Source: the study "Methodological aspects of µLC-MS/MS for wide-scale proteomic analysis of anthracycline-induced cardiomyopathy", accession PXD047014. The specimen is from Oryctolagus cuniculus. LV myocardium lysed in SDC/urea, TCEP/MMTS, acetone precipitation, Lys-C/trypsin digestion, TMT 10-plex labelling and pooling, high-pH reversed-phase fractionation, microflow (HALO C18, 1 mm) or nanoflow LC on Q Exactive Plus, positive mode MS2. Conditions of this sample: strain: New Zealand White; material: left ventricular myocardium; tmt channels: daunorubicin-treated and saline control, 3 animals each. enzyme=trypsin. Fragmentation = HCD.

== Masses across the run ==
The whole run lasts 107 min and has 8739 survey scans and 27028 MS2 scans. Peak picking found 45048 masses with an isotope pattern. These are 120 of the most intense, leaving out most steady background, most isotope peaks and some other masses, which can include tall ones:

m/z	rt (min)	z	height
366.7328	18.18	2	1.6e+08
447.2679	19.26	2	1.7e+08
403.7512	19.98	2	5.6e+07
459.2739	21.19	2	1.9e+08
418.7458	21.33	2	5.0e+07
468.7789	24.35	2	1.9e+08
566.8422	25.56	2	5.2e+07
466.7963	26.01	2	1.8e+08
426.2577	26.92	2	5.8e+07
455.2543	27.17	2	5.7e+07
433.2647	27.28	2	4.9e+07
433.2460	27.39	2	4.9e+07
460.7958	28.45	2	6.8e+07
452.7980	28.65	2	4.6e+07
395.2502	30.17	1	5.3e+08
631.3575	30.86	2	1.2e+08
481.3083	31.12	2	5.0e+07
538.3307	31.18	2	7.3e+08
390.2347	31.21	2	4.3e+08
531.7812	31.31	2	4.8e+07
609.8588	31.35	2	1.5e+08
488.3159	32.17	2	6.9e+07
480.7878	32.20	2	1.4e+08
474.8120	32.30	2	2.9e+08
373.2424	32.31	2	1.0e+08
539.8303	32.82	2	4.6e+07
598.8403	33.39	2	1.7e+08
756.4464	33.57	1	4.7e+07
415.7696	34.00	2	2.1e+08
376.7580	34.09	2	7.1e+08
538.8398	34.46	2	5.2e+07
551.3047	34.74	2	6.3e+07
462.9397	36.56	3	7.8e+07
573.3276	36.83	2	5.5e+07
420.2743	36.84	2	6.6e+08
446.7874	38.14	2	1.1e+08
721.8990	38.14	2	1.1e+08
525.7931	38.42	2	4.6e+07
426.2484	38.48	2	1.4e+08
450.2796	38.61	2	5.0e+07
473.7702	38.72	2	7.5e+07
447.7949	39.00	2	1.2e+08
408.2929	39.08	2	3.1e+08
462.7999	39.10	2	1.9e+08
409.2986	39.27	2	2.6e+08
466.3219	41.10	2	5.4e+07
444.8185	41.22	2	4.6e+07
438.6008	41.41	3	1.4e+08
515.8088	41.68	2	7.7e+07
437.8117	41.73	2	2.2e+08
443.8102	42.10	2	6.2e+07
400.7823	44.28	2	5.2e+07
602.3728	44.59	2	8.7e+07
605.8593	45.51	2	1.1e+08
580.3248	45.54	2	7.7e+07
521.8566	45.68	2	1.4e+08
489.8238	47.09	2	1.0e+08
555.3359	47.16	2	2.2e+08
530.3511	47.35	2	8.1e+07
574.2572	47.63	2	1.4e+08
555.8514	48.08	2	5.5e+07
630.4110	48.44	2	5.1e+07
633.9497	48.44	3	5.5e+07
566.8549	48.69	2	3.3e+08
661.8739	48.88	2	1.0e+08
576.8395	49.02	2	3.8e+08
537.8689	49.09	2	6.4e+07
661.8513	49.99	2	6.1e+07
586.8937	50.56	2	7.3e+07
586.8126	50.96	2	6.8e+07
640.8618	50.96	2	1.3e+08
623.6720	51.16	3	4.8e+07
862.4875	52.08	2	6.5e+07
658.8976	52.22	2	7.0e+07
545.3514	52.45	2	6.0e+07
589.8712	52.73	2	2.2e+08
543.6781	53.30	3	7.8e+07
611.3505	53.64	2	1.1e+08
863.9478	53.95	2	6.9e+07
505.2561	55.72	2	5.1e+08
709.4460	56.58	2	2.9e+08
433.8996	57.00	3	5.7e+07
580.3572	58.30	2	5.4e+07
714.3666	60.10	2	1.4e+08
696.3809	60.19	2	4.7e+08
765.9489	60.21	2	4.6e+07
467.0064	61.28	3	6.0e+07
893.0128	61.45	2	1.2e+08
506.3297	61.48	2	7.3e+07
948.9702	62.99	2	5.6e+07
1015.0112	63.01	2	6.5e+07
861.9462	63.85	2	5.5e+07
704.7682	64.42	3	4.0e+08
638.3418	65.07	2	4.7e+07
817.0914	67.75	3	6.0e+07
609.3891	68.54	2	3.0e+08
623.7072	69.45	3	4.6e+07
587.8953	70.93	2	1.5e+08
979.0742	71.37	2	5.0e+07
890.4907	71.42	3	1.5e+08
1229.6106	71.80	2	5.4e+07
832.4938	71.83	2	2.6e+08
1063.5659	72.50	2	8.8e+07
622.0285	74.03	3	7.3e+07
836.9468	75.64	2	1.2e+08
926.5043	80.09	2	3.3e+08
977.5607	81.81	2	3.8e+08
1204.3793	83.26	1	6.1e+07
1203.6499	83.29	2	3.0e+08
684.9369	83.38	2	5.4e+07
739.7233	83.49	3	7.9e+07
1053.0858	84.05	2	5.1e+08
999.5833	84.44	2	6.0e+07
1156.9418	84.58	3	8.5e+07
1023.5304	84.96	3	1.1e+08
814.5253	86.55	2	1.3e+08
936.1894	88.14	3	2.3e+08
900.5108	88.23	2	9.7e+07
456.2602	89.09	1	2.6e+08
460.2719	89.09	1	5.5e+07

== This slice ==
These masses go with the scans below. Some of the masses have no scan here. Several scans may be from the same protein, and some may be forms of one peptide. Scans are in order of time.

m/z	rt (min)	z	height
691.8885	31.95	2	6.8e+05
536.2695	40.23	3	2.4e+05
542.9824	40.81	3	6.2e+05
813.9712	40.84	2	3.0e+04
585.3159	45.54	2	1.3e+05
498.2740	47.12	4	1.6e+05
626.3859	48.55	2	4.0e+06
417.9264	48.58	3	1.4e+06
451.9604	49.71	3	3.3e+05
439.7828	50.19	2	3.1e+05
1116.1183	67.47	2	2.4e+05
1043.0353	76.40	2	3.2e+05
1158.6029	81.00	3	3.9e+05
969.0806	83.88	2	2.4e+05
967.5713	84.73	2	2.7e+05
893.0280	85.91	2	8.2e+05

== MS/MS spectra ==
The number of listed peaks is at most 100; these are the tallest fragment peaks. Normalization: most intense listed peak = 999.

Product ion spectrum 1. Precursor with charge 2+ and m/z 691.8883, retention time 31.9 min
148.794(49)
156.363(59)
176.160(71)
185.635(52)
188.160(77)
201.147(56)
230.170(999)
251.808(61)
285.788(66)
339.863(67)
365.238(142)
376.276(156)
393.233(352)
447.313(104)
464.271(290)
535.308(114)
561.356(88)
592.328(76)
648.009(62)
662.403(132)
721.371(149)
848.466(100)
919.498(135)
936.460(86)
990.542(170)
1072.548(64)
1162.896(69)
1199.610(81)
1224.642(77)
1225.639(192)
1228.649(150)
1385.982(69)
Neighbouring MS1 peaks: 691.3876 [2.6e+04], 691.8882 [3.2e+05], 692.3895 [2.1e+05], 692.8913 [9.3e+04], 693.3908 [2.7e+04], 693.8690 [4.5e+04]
Ion assignments:
230.17,tag ion
365.24,a1
376.28,y1
393.23,b1
447.31,y2
464.27,b2
535.31,b3
561.36,y3
592.33,b4
662.40,y4
721.37,b5
848.47,y6
919.50,y7
936.46,b7
990.54,y8
Best match: (+229.16)-YAAGETNAK(+229.16)
Probability correct: 99%
Protein: Family with sequence similarity 114 member A2 (FAM114A2, A0A5F9C8H7)

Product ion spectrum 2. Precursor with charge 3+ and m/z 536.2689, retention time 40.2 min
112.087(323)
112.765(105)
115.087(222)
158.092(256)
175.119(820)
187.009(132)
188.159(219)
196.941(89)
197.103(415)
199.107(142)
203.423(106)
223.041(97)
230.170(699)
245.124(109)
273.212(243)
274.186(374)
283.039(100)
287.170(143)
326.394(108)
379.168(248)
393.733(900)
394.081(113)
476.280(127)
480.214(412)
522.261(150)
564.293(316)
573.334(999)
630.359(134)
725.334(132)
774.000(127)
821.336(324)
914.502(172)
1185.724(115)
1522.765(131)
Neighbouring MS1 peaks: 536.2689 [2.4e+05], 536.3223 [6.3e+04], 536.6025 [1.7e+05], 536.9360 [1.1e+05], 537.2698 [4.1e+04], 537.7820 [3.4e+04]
Ion assignments:
112.09,Imm-R-NH3
158.09,y1-NH3
175.12,y1
199.11,int TP
230.17,tag ion
245.12,y2-NH3
287.17,y5 2+
379.17,b1
393.73,y7 2+
476.28,y4
480.21,b2
564.29,y10 2+
573.33,y5
821.34,b5
Best match: (+229.16)-C(+45.99)TPEDGRPTLSR
Probability correct: 99%
Protein: Tensin 1 (TNS1, A0A5F9CKB4)

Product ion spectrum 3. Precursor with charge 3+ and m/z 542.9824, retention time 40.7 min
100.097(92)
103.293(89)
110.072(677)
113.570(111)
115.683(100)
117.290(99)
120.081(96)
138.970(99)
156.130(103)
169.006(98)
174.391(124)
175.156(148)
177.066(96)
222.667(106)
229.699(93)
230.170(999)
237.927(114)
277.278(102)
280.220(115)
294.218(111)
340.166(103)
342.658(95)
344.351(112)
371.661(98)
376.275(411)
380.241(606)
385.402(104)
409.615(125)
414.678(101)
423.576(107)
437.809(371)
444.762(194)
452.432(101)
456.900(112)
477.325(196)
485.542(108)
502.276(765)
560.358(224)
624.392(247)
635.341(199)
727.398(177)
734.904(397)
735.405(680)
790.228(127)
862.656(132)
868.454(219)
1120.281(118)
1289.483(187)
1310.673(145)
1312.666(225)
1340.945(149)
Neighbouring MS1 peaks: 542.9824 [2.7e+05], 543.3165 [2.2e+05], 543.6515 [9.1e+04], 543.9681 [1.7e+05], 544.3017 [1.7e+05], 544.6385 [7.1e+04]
Ion assignments:
120.08,Imm-F
230.17,tag ion
294.22,b1 2+
376.28,y1
380.24,b3 2+
444.76,b4 2+
477.33,y2
502.28,b5 2+
624.39,y3
868.45,y5
Best match: (+229.16)-K(+229.16)GDEDFTK(+229.16)
Probability correct: 99%
Protein: Family with sequence similarity 114 member A2 (FAM114A2, A0A5F9C8H7)

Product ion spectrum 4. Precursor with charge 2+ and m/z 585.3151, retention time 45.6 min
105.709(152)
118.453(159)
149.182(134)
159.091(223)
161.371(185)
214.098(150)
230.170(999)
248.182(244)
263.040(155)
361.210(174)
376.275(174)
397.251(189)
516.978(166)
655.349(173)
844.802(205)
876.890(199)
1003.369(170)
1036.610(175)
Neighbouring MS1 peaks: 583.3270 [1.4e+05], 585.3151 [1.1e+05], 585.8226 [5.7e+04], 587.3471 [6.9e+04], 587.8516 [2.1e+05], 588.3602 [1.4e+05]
Ion assignments: no ion series assigned
Best match: unassigned

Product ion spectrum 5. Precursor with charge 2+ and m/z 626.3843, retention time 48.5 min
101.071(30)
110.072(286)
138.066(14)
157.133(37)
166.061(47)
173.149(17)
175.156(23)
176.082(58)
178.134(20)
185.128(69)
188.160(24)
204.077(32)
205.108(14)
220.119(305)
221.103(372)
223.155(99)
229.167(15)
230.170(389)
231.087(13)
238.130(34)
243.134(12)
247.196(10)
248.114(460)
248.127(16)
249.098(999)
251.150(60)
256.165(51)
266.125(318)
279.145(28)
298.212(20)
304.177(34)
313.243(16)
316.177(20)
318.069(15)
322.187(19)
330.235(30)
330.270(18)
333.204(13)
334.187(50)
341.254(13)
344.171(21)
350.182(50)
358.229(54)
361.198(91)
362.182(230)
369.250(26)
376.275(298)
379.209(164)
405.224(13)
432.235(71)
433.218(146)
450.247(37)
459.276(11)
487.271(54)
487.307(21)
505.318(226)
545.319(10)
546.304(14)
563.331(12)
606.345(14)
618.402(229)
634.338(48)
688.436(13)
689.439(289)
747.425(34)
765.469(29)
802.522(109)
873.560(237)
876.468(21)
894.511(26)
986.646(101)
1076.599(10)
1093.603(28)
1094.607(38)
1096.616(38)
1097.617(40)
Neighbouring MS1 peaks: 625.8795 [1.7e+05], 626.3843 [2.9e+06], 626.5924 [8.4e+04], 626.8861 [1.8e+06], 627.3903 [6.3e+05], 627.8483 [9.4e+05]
Ion assignments:
101.07,a1
110.07,Imm-H
157.13,int IA-CO
185.13,int IA
223.16,int HI-CO
230.17,tag ion
238.13,a2
243.13,int LE
248.11,b2-H2O
249.10,b2-NH3
251.15,int HI
256.17,int ALA
266.13,b2
298.21,int IAL
322.19,int HIA
361.20,b3-H2O
362.18,b3-NH3
369.25,int IALA
376.28,y1
379.21,b3
432.24,b4-H2O
433.22,b4-NH3
450.25,b4
487.31,y2-H2O
505.32,y2
545.32,b5-H2O
546.30,b5-NH3
563.33,b5
618.40,y3
689.44,y4
802.52,y5
873.56,y6
986.65,y7
Best match: QHIALALEK(+229.16)
Probability correct: 99%
Protein: MICOS complex subunit MIC60 (IMMT, G1SYR9)

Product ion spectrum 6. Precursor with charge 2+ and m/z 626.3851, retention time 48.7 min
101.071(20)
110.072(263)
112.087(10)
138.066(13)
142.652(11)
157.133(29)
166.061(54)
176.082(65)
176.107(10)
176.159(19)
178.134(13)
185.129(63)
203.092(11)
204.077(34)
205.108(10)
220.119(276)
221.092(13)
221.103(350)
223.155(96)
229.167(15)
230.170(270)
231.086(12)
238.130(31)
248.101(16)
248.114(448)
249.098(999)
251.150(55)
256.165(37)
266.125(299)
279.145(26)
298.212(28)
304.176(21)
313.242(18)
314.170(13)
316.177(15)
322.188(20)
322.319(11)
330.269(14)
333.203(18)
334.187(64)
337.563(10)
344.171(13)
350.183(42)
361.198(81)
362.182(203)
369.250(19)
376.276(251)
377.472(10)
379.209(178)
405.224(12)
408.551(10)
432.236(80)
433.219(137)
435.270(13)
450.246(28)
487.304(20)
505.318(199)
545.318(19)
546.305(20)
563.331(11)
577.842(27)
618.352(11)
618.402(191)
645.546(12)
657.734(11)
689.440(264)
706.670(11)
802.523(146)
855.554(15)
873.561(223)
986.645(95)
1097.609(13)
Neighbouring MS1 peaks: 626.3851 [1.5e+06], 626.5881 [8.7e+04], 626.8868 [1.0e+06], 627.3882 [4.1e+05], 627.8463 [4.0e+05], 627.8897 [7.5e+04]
Same precursor as scan 5 and at about the same time. Recurring here: scan 5's b5, y1, y2, y3, y4, y5, y6 and y7.
Ion assignments:
101.07,a1
110.07,Imm-H
157.13,int IA-CO
185.13,int IA
223.16,int HI-CO
230.17,tag ion
238.13,a2
248.11,b2-H2O
249.10,b2-NH3
251.15,int HI
256.17,int ALA
266.13,b2
298.21,int IAL
314.17,int ALE
322.19,int HIA
361.20,b3-H2O
362.18,b3-NH3
369.25,int IALA
376.28,y1
379.21,b3
432.24,b4-H2O
433.22,b4-NH3
435.27,int HIAL
450.25,b4
487.30,y2-H2O
505.32,y2
545.32,b5-H2O
546.31,b5-NH3
563.33,b5
618.40,y3
689.44,y4
802.52,y5
855.55,y6-H2O
873.56,y6
986.65,y7
Best match: QHIALALEK(+229.16)
Probability correct: 99%
Protein: MICOS complex subunit MIC60 (IMMT, G1SYR9)

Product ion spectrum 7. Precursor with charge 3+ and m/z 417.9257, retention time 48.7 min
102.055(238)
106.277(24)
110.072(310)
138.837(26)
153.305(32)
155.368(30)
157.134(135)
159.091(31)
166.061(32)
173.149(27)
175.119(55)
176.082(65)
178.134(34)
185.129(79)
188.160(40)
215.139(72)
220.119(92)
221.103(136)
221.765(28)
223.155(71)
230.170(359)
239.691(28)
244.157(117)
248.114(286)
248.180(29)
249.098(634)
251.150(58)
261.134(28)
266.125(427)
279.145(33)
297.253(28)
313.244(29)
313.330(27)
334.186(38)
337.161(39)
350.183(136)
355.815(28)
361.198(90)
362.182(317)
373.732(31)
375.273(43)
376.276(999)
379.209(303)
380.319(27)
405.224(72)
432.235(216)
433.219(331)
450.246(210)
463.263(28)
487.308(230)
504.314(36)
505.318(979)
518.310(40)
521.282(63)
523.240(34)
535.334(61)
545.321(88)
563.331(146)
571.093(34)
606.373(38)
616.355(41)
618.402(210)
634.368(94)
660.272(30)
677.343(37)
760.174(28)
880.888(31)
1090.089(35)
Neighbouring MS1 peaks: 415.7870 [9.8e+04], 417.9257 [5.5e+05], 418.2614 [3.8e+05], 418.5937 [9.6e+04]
Same neutral mass as scan 6, in a different charge state and at about the same time. Shared peaks include scan 6's b2, b3, b4, b5, y1, y2 and y3.
Ion assignments:
102.06,Imm-E
110.07,Imm-H
157.13,int IA-CO
185.13,int IA
223.16,int HI-CO
230.17,tag ion
244.16,y2-H2O 2+
248.11,b2-H2O
249.10,b2-NH3
251.15,int HI
266.13,b2
361.20,b3-H2O
362.18,b3-NH3
376.28,y1
379.21,b3
432.24,b4-H2O
433.22,b4-NH3
450.25,b4
487.31,y2-H2O
505.32,y2
535.33,a5
545.32,b5-H2O
563.33,b5
606.37,a6
616.36,b6-H2O
618.40,y3
634.37,b6
Best match: QHIALALEK(+229.16)
Probability correct: 99%
Protein: MICOS complex subunit MIC60 (IMMT, G1SYR9)

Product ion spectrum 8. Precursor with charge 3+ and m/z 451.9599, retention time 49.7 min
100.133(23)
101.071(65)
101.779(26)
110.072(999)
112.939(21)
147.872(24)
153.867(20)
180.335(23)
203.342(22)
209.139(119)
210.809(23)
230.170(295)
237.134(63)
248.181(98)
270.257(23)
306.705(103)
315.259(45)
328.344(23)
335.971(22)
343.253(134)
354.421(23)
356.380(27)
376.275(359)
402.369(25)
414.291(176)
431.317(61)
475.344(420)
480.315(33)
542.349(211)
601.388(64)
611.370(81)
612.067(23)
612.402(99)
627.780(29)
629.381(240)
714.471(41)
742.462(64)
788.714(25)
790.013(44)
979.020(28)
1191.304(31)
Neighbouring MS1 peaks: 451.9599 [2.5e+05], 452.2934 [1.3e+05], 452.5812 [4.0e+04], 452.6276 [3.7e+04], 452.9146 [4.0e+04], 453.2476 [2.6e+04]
Ion assignments:
101.07,Imm-Q
110.07,Imm-H
209.14,int HV-CO
230.17,tag ion
237.13,int HV
306.71,y3 2+
315.26,a1
343.25,b1
376.28,y1
414.29,b2
475.34,y2
542.35,b3
601.39,a4
611.37,b4-H2O
612.40,y3
629.38,b4
714.47,a5
742.46,b5
Best match: (+229.16)-LAQSIHVK(+229.16)
Probability correct: 99%
Protein: Trifunctional purine biosynthetic protein adenosine-3 (GART, G1SKK0)

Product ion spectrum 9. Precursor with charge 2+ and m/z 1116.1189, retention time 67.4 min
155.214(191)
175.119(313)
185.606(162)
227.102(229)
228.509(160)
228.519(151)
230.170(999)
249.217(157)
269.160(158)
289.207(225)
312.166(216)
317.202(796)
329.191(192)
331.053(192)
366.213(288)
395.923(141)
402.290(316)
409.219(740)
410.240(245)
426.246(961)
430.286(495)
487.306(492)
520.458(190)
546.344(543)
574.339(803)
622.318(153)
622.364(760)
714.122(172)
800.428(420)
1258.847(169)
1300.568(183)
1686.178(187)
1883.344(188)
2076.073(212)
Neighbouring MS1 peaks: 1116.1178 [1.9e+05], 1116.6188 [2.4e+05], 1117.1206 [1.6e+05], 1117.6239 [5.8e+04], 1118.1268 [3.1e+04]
Ion assignments:
175.12,y1
227.10,int PE
230.17,tag ion
289.21,a1
312.17,y3-NH3
317.20,b1
329.19,y3
402.29,a2
409.22,y4-NH3
410.24,int PLAQ
426.25,y4
430.29,b2
487.31,b3
546.34,a4
574.34,b4
622.36,y6
800.43,b6
Best match: (+229.16)-SLGSPEPLAQASLEPVPPGR
Probability correct: 90%
Protein: Tensin 1 (TNS1, A0A5F9CKB4)

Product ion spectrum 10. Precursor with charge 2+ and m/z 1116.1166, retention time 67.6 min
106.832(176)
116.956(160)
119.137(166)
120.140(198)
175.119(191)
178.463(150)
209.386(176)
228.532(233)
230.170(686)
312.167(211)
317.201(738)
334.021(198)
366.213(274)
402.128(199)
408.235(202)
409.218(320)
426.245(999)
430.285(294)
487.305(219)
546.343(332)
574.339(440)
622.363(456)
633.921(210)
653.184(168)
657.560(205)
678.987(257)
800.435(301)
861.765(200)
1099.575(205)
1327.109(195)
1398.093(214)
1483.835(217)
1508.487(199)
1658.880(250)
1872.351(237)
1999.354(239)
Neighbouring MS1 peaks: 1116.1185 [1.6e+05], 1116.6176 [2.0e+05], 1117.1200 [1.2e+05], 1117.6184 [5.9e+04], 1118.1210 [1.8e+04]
Same precursor as scan 9 and at about the same time. The peaks in common include that scan's b1, b2, b3, b4, b6, y1, y4 and y6.
Ion assignments:
175.12,y1
230.17,tag ion
312.17,y3-NH3
317.20,b1
408.24,y4-H2O
409.22,y4-NH3
426.25,y4
430.29,b2
487.31,b3
546.34,a4
574.34,b4
622.36,y6
800.44,b6
Best match: (+229.16)-SLGSPEPLAQASLEPVPPGR
Probability correct: 90%
Protein: Tensin 1 (TNS1, A0A5F9CKB4)

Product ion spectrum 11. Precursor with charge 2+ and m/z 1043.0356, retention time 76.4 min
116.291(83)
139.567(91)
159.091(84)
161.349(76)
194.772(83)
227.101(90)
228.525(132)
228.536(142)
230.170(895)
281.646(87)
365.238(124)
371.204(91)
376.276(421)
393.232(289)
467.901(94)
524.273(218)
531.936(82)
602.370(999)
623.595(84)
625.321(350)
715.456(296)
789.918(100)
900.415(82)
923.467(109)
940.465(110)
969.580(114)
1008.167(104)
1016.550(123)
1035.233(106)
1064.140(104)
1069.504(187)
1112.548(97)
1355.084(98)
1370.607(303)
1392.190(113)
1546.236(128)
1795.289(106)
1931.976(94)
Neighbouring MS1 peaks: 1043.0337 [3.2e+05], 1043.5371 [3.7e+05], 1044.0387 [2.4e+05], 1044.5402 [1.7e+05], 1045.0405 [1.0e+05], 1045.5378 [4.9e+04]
Ion assignments:
159.09,Imm-W
227.10,int PE
230.17,tag ion
365.24,a1
376.28,y1
393.23,b1
524.27,b2
602.37,y3
625.32,b3
715.46,y4
940.47,b6
1016.55,y6
1069.50,b7
1370.61,b9
Best match: (+229.16)-YMTISDEWDIPEK(+229.16)
Probability correct: 99%
Protein: Eukaryotic translation initiation factor 3 subunit B (EIF3B, A0A4P1LX85)

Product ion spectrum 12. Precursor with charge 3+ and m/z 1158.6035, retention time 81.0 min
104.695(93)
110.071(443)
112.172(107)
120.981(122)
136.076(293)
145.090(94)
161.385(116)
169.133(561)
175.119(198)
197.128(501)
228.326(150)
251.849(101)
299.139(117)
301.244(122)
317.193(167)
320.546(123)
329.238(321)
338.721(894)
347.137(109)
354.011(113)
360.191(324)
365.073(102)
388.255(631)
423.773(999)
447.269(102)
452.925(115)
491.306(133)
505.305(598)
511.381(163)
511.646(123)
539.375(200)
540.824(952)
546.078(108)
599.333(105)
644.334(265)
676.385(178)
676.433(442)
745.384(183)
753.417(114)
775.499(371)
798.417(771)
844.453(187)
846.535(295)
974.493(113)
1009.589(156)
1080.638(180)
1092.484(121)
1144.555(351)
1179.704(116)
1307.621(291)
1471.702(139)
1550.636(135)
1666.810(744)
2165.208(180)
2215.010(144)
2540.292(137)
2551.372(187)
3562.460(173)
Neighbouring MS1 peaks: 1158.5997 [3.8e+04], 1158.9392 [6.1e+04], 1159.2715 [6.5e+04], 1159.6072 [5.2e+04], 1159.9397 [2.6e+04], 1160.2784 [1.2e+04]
Ion assignments:
110.07,Imm-H
136.08,Imm-Y
169.13,int VP-CO
175.12,y1
197.13,int VP
301.24,a1
317.19,y3
329.24,b1
338.72,b4 2+
360.19,int PVY
388.26,b5 2+
423.77,b6 2+
447.27,int PLHV
505.31,b7 2+
511.38,a3
539.38,b3
540.82,b8 2+
644.33,y6
676.39,b11 2+
676.43,b4
745.38,y7
775.50,b5
798.42,b13 2+
844.45,y8
846.54,b6
1080.64,b8
1144.56,y11
1179.70,b9
1307.62,y12
1666.81,y15
Best match: (+229.16)-VPLHVAYAVGDEDLVPVYYGNEVTPTEAAR
Probability correct: 99%
Protein: Large ribosomal subunit protein mL38 (MRPL38, A0A5F9C3W0)

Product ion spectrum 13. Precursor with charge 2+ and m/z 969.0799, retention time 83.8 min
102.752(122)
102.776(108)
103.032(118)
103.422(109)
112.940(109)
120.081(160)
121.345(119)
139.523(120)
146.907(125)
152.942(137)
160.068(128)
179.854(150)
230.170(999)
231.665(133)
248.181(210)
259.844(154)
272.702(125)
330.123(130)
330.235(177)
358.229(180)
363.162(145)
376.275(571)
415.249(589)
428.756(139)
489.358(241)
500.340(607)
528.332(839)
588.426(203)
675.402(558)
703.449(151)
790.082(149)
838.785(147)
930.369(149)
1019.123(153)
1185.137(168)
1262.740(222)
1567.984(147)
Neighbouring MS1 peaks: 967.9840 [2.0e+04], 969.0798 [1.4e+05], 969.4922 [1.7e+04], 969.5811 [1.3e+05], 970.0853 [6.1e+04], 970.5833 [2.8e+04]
Ion assignments:
120.08,Imm-F
230.17,tag ion
330.24,a1
358.23,b1
376.28,y1
415.25,b2
489.36,y2
500.34,a3
528.33,b3
588.43,y3
675.40,b4
703.45,y4
1262.74,y9
Best match: (+229.16)-QGIFPVTYVDVIK(+229.16)
Probability correct: 99%
Protein: Sorbin and SH3 domain containing 1 (SORBS1, G1T5V5)

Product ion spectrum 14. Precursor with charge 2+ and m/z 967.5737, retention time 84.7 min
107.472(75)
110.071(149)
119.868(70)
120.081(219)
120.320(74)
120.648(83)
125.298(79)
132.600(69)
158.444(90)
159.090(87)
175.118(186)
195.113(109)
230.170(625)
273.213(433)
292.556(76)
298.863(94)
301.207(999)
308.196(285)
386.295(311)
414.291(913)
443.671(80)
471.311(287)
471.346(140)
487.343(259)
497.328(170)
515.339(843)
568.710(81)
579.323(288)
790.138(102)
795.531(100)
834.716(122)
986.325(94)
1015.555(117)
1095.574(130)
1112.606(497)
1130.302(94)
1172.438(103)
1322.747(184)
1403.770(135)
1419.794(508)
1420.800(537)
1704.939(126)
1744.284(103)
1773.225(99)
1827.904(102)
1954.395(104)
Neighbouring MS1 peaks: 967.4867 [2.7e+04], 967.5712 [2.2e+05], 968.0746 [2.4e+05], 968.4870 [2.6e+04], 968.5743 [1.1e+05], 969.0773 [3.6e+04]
Ion assignments:
120.08,Imm-F
175.12,y1
195.11,int PP
230.17,tag ion
273.21,a1
301.21,b1
308.20,int PPL
386.30,a2
414.29,b2
487.34,a3
497.33,b3-H2O
515.34,b3
579.32,y5
1015.56,y9
1095.57,y10-NH3
1112.61,y10
1322.75,y12
1419.79,y13
1420.80,y13 isotope
Best match: (+229.16)-ALTPPLPPLPEASVFR
Probability correct: 99%
Protein: Sorbin and SH3 domain containing 1 (SORBS1, G1T5V5)

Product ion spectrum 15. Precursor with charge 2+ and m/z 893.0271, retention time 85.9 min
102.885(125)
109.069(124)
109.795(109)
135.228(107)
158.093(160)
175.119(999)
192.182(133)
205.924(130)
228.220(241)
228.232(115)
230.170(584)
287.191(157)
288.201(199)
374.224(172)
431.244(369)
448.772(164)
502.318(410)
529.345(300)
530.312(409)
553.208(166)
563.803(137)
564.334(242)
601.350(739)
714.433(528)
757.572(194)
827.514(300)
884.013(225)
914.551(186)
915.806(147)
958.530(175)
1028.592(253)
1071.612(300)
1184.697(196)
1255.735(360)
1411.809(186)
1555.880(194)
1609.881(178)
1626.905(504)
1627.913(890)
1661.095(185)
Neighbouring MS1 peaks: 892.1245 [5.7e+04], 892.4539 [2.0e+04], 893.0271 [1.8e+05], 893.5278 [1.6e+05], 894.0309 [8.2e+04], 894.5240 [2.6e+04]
Ion assignments:
158.09,y1-NH3
175.12,y1
230.17,tag ion
287.19,b1
288.20,y2
374.22,b2
431.24,b3
502.32,a4
529.35,y4
530.31,b4
601.35,b5
714.43,b6
827.51,b7
884.01,parent-H2O 2+
914.55,b8
958.53,y8
1028.59,b9
1071.61,y9
1184.70,y10
1255.74,y11
Best match: (+229.16)-GSGVALLSNVEQLLR
Probability correct: 99%
Protein: Trimeric intracellular cation channel type A (TMEM38A, A5A6S6)

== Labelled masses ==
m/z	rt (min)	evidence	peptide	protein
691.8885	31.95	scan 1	(+229.16)-YAAGETNAK(+229.16)	FAM114A2
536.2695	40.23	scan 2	(+229.16)-C(+45.99)TPEDGRPTLSR	TNS1
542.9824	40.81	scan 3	(+229.16)-K(+229.16)GDEDFTK(+229.16)	FAM114A2
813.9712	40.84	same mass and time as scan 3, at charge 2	(+229.16)-K(+229.16)GDEDFTK(+229.16)	FAM114A2
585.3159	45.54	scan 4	unknown	-
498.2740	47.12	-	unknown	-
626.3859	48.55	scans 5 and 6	QHIALALEK(+229.16)	IMMT
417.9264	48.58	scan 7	QHIALALEK(+229.16)	IMMT
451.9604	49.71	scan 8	(+229.16)-LAQSIHVK(+229.16)	GART
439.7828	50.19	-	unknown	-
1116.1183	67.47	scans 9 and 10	(+229.16)-SLGSPEPLAQASLEPVPPGR	TNS1
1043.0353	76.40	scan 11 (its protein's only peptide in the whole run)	(+229.16)-YMTISDEWDIPEK(+229.16)	EIF3B (rests on one peptide)
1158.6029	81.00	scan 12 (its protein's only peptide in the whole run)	(+229.16)-VPLHVAYAVGDEDLVPVYYGNEVTPTEAAR	MRPL38 (rests on one peptide)
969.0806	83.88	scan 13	(+229.16)-QGIFPVTYVDVIK(+229.16)	SORBS1
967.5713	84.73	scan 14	(+229.16)-ALTPPLPPLPEASVFR	SORBS1
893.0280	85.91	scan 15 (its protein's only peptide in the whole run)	(+229.16)-GSGVALLSNVEQLLR	TMEM38A (rests on one peptide)

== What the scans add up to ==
- Scans 1 and 3: 2 peptides of Family with sequence similarity 114 member A2 (FAM114A2, A0A5F9C8H7). These scans cover residues 175-183 and 347-354 of its 561 residues.
- Scans 2, 9 and 10: 2 peptides of Tensin 1 (TNS1, A0A5F9CKB4). These scans cover residues 855-874 and 1364-1375 of its 1773 residues.
- Scans 13 and 14: 2 peptides of Sorbin and SH3 domain containing 1 (SORBS1, G1T5V5). These scans cover residues 870-882 and 957-972 of its 1267 residues.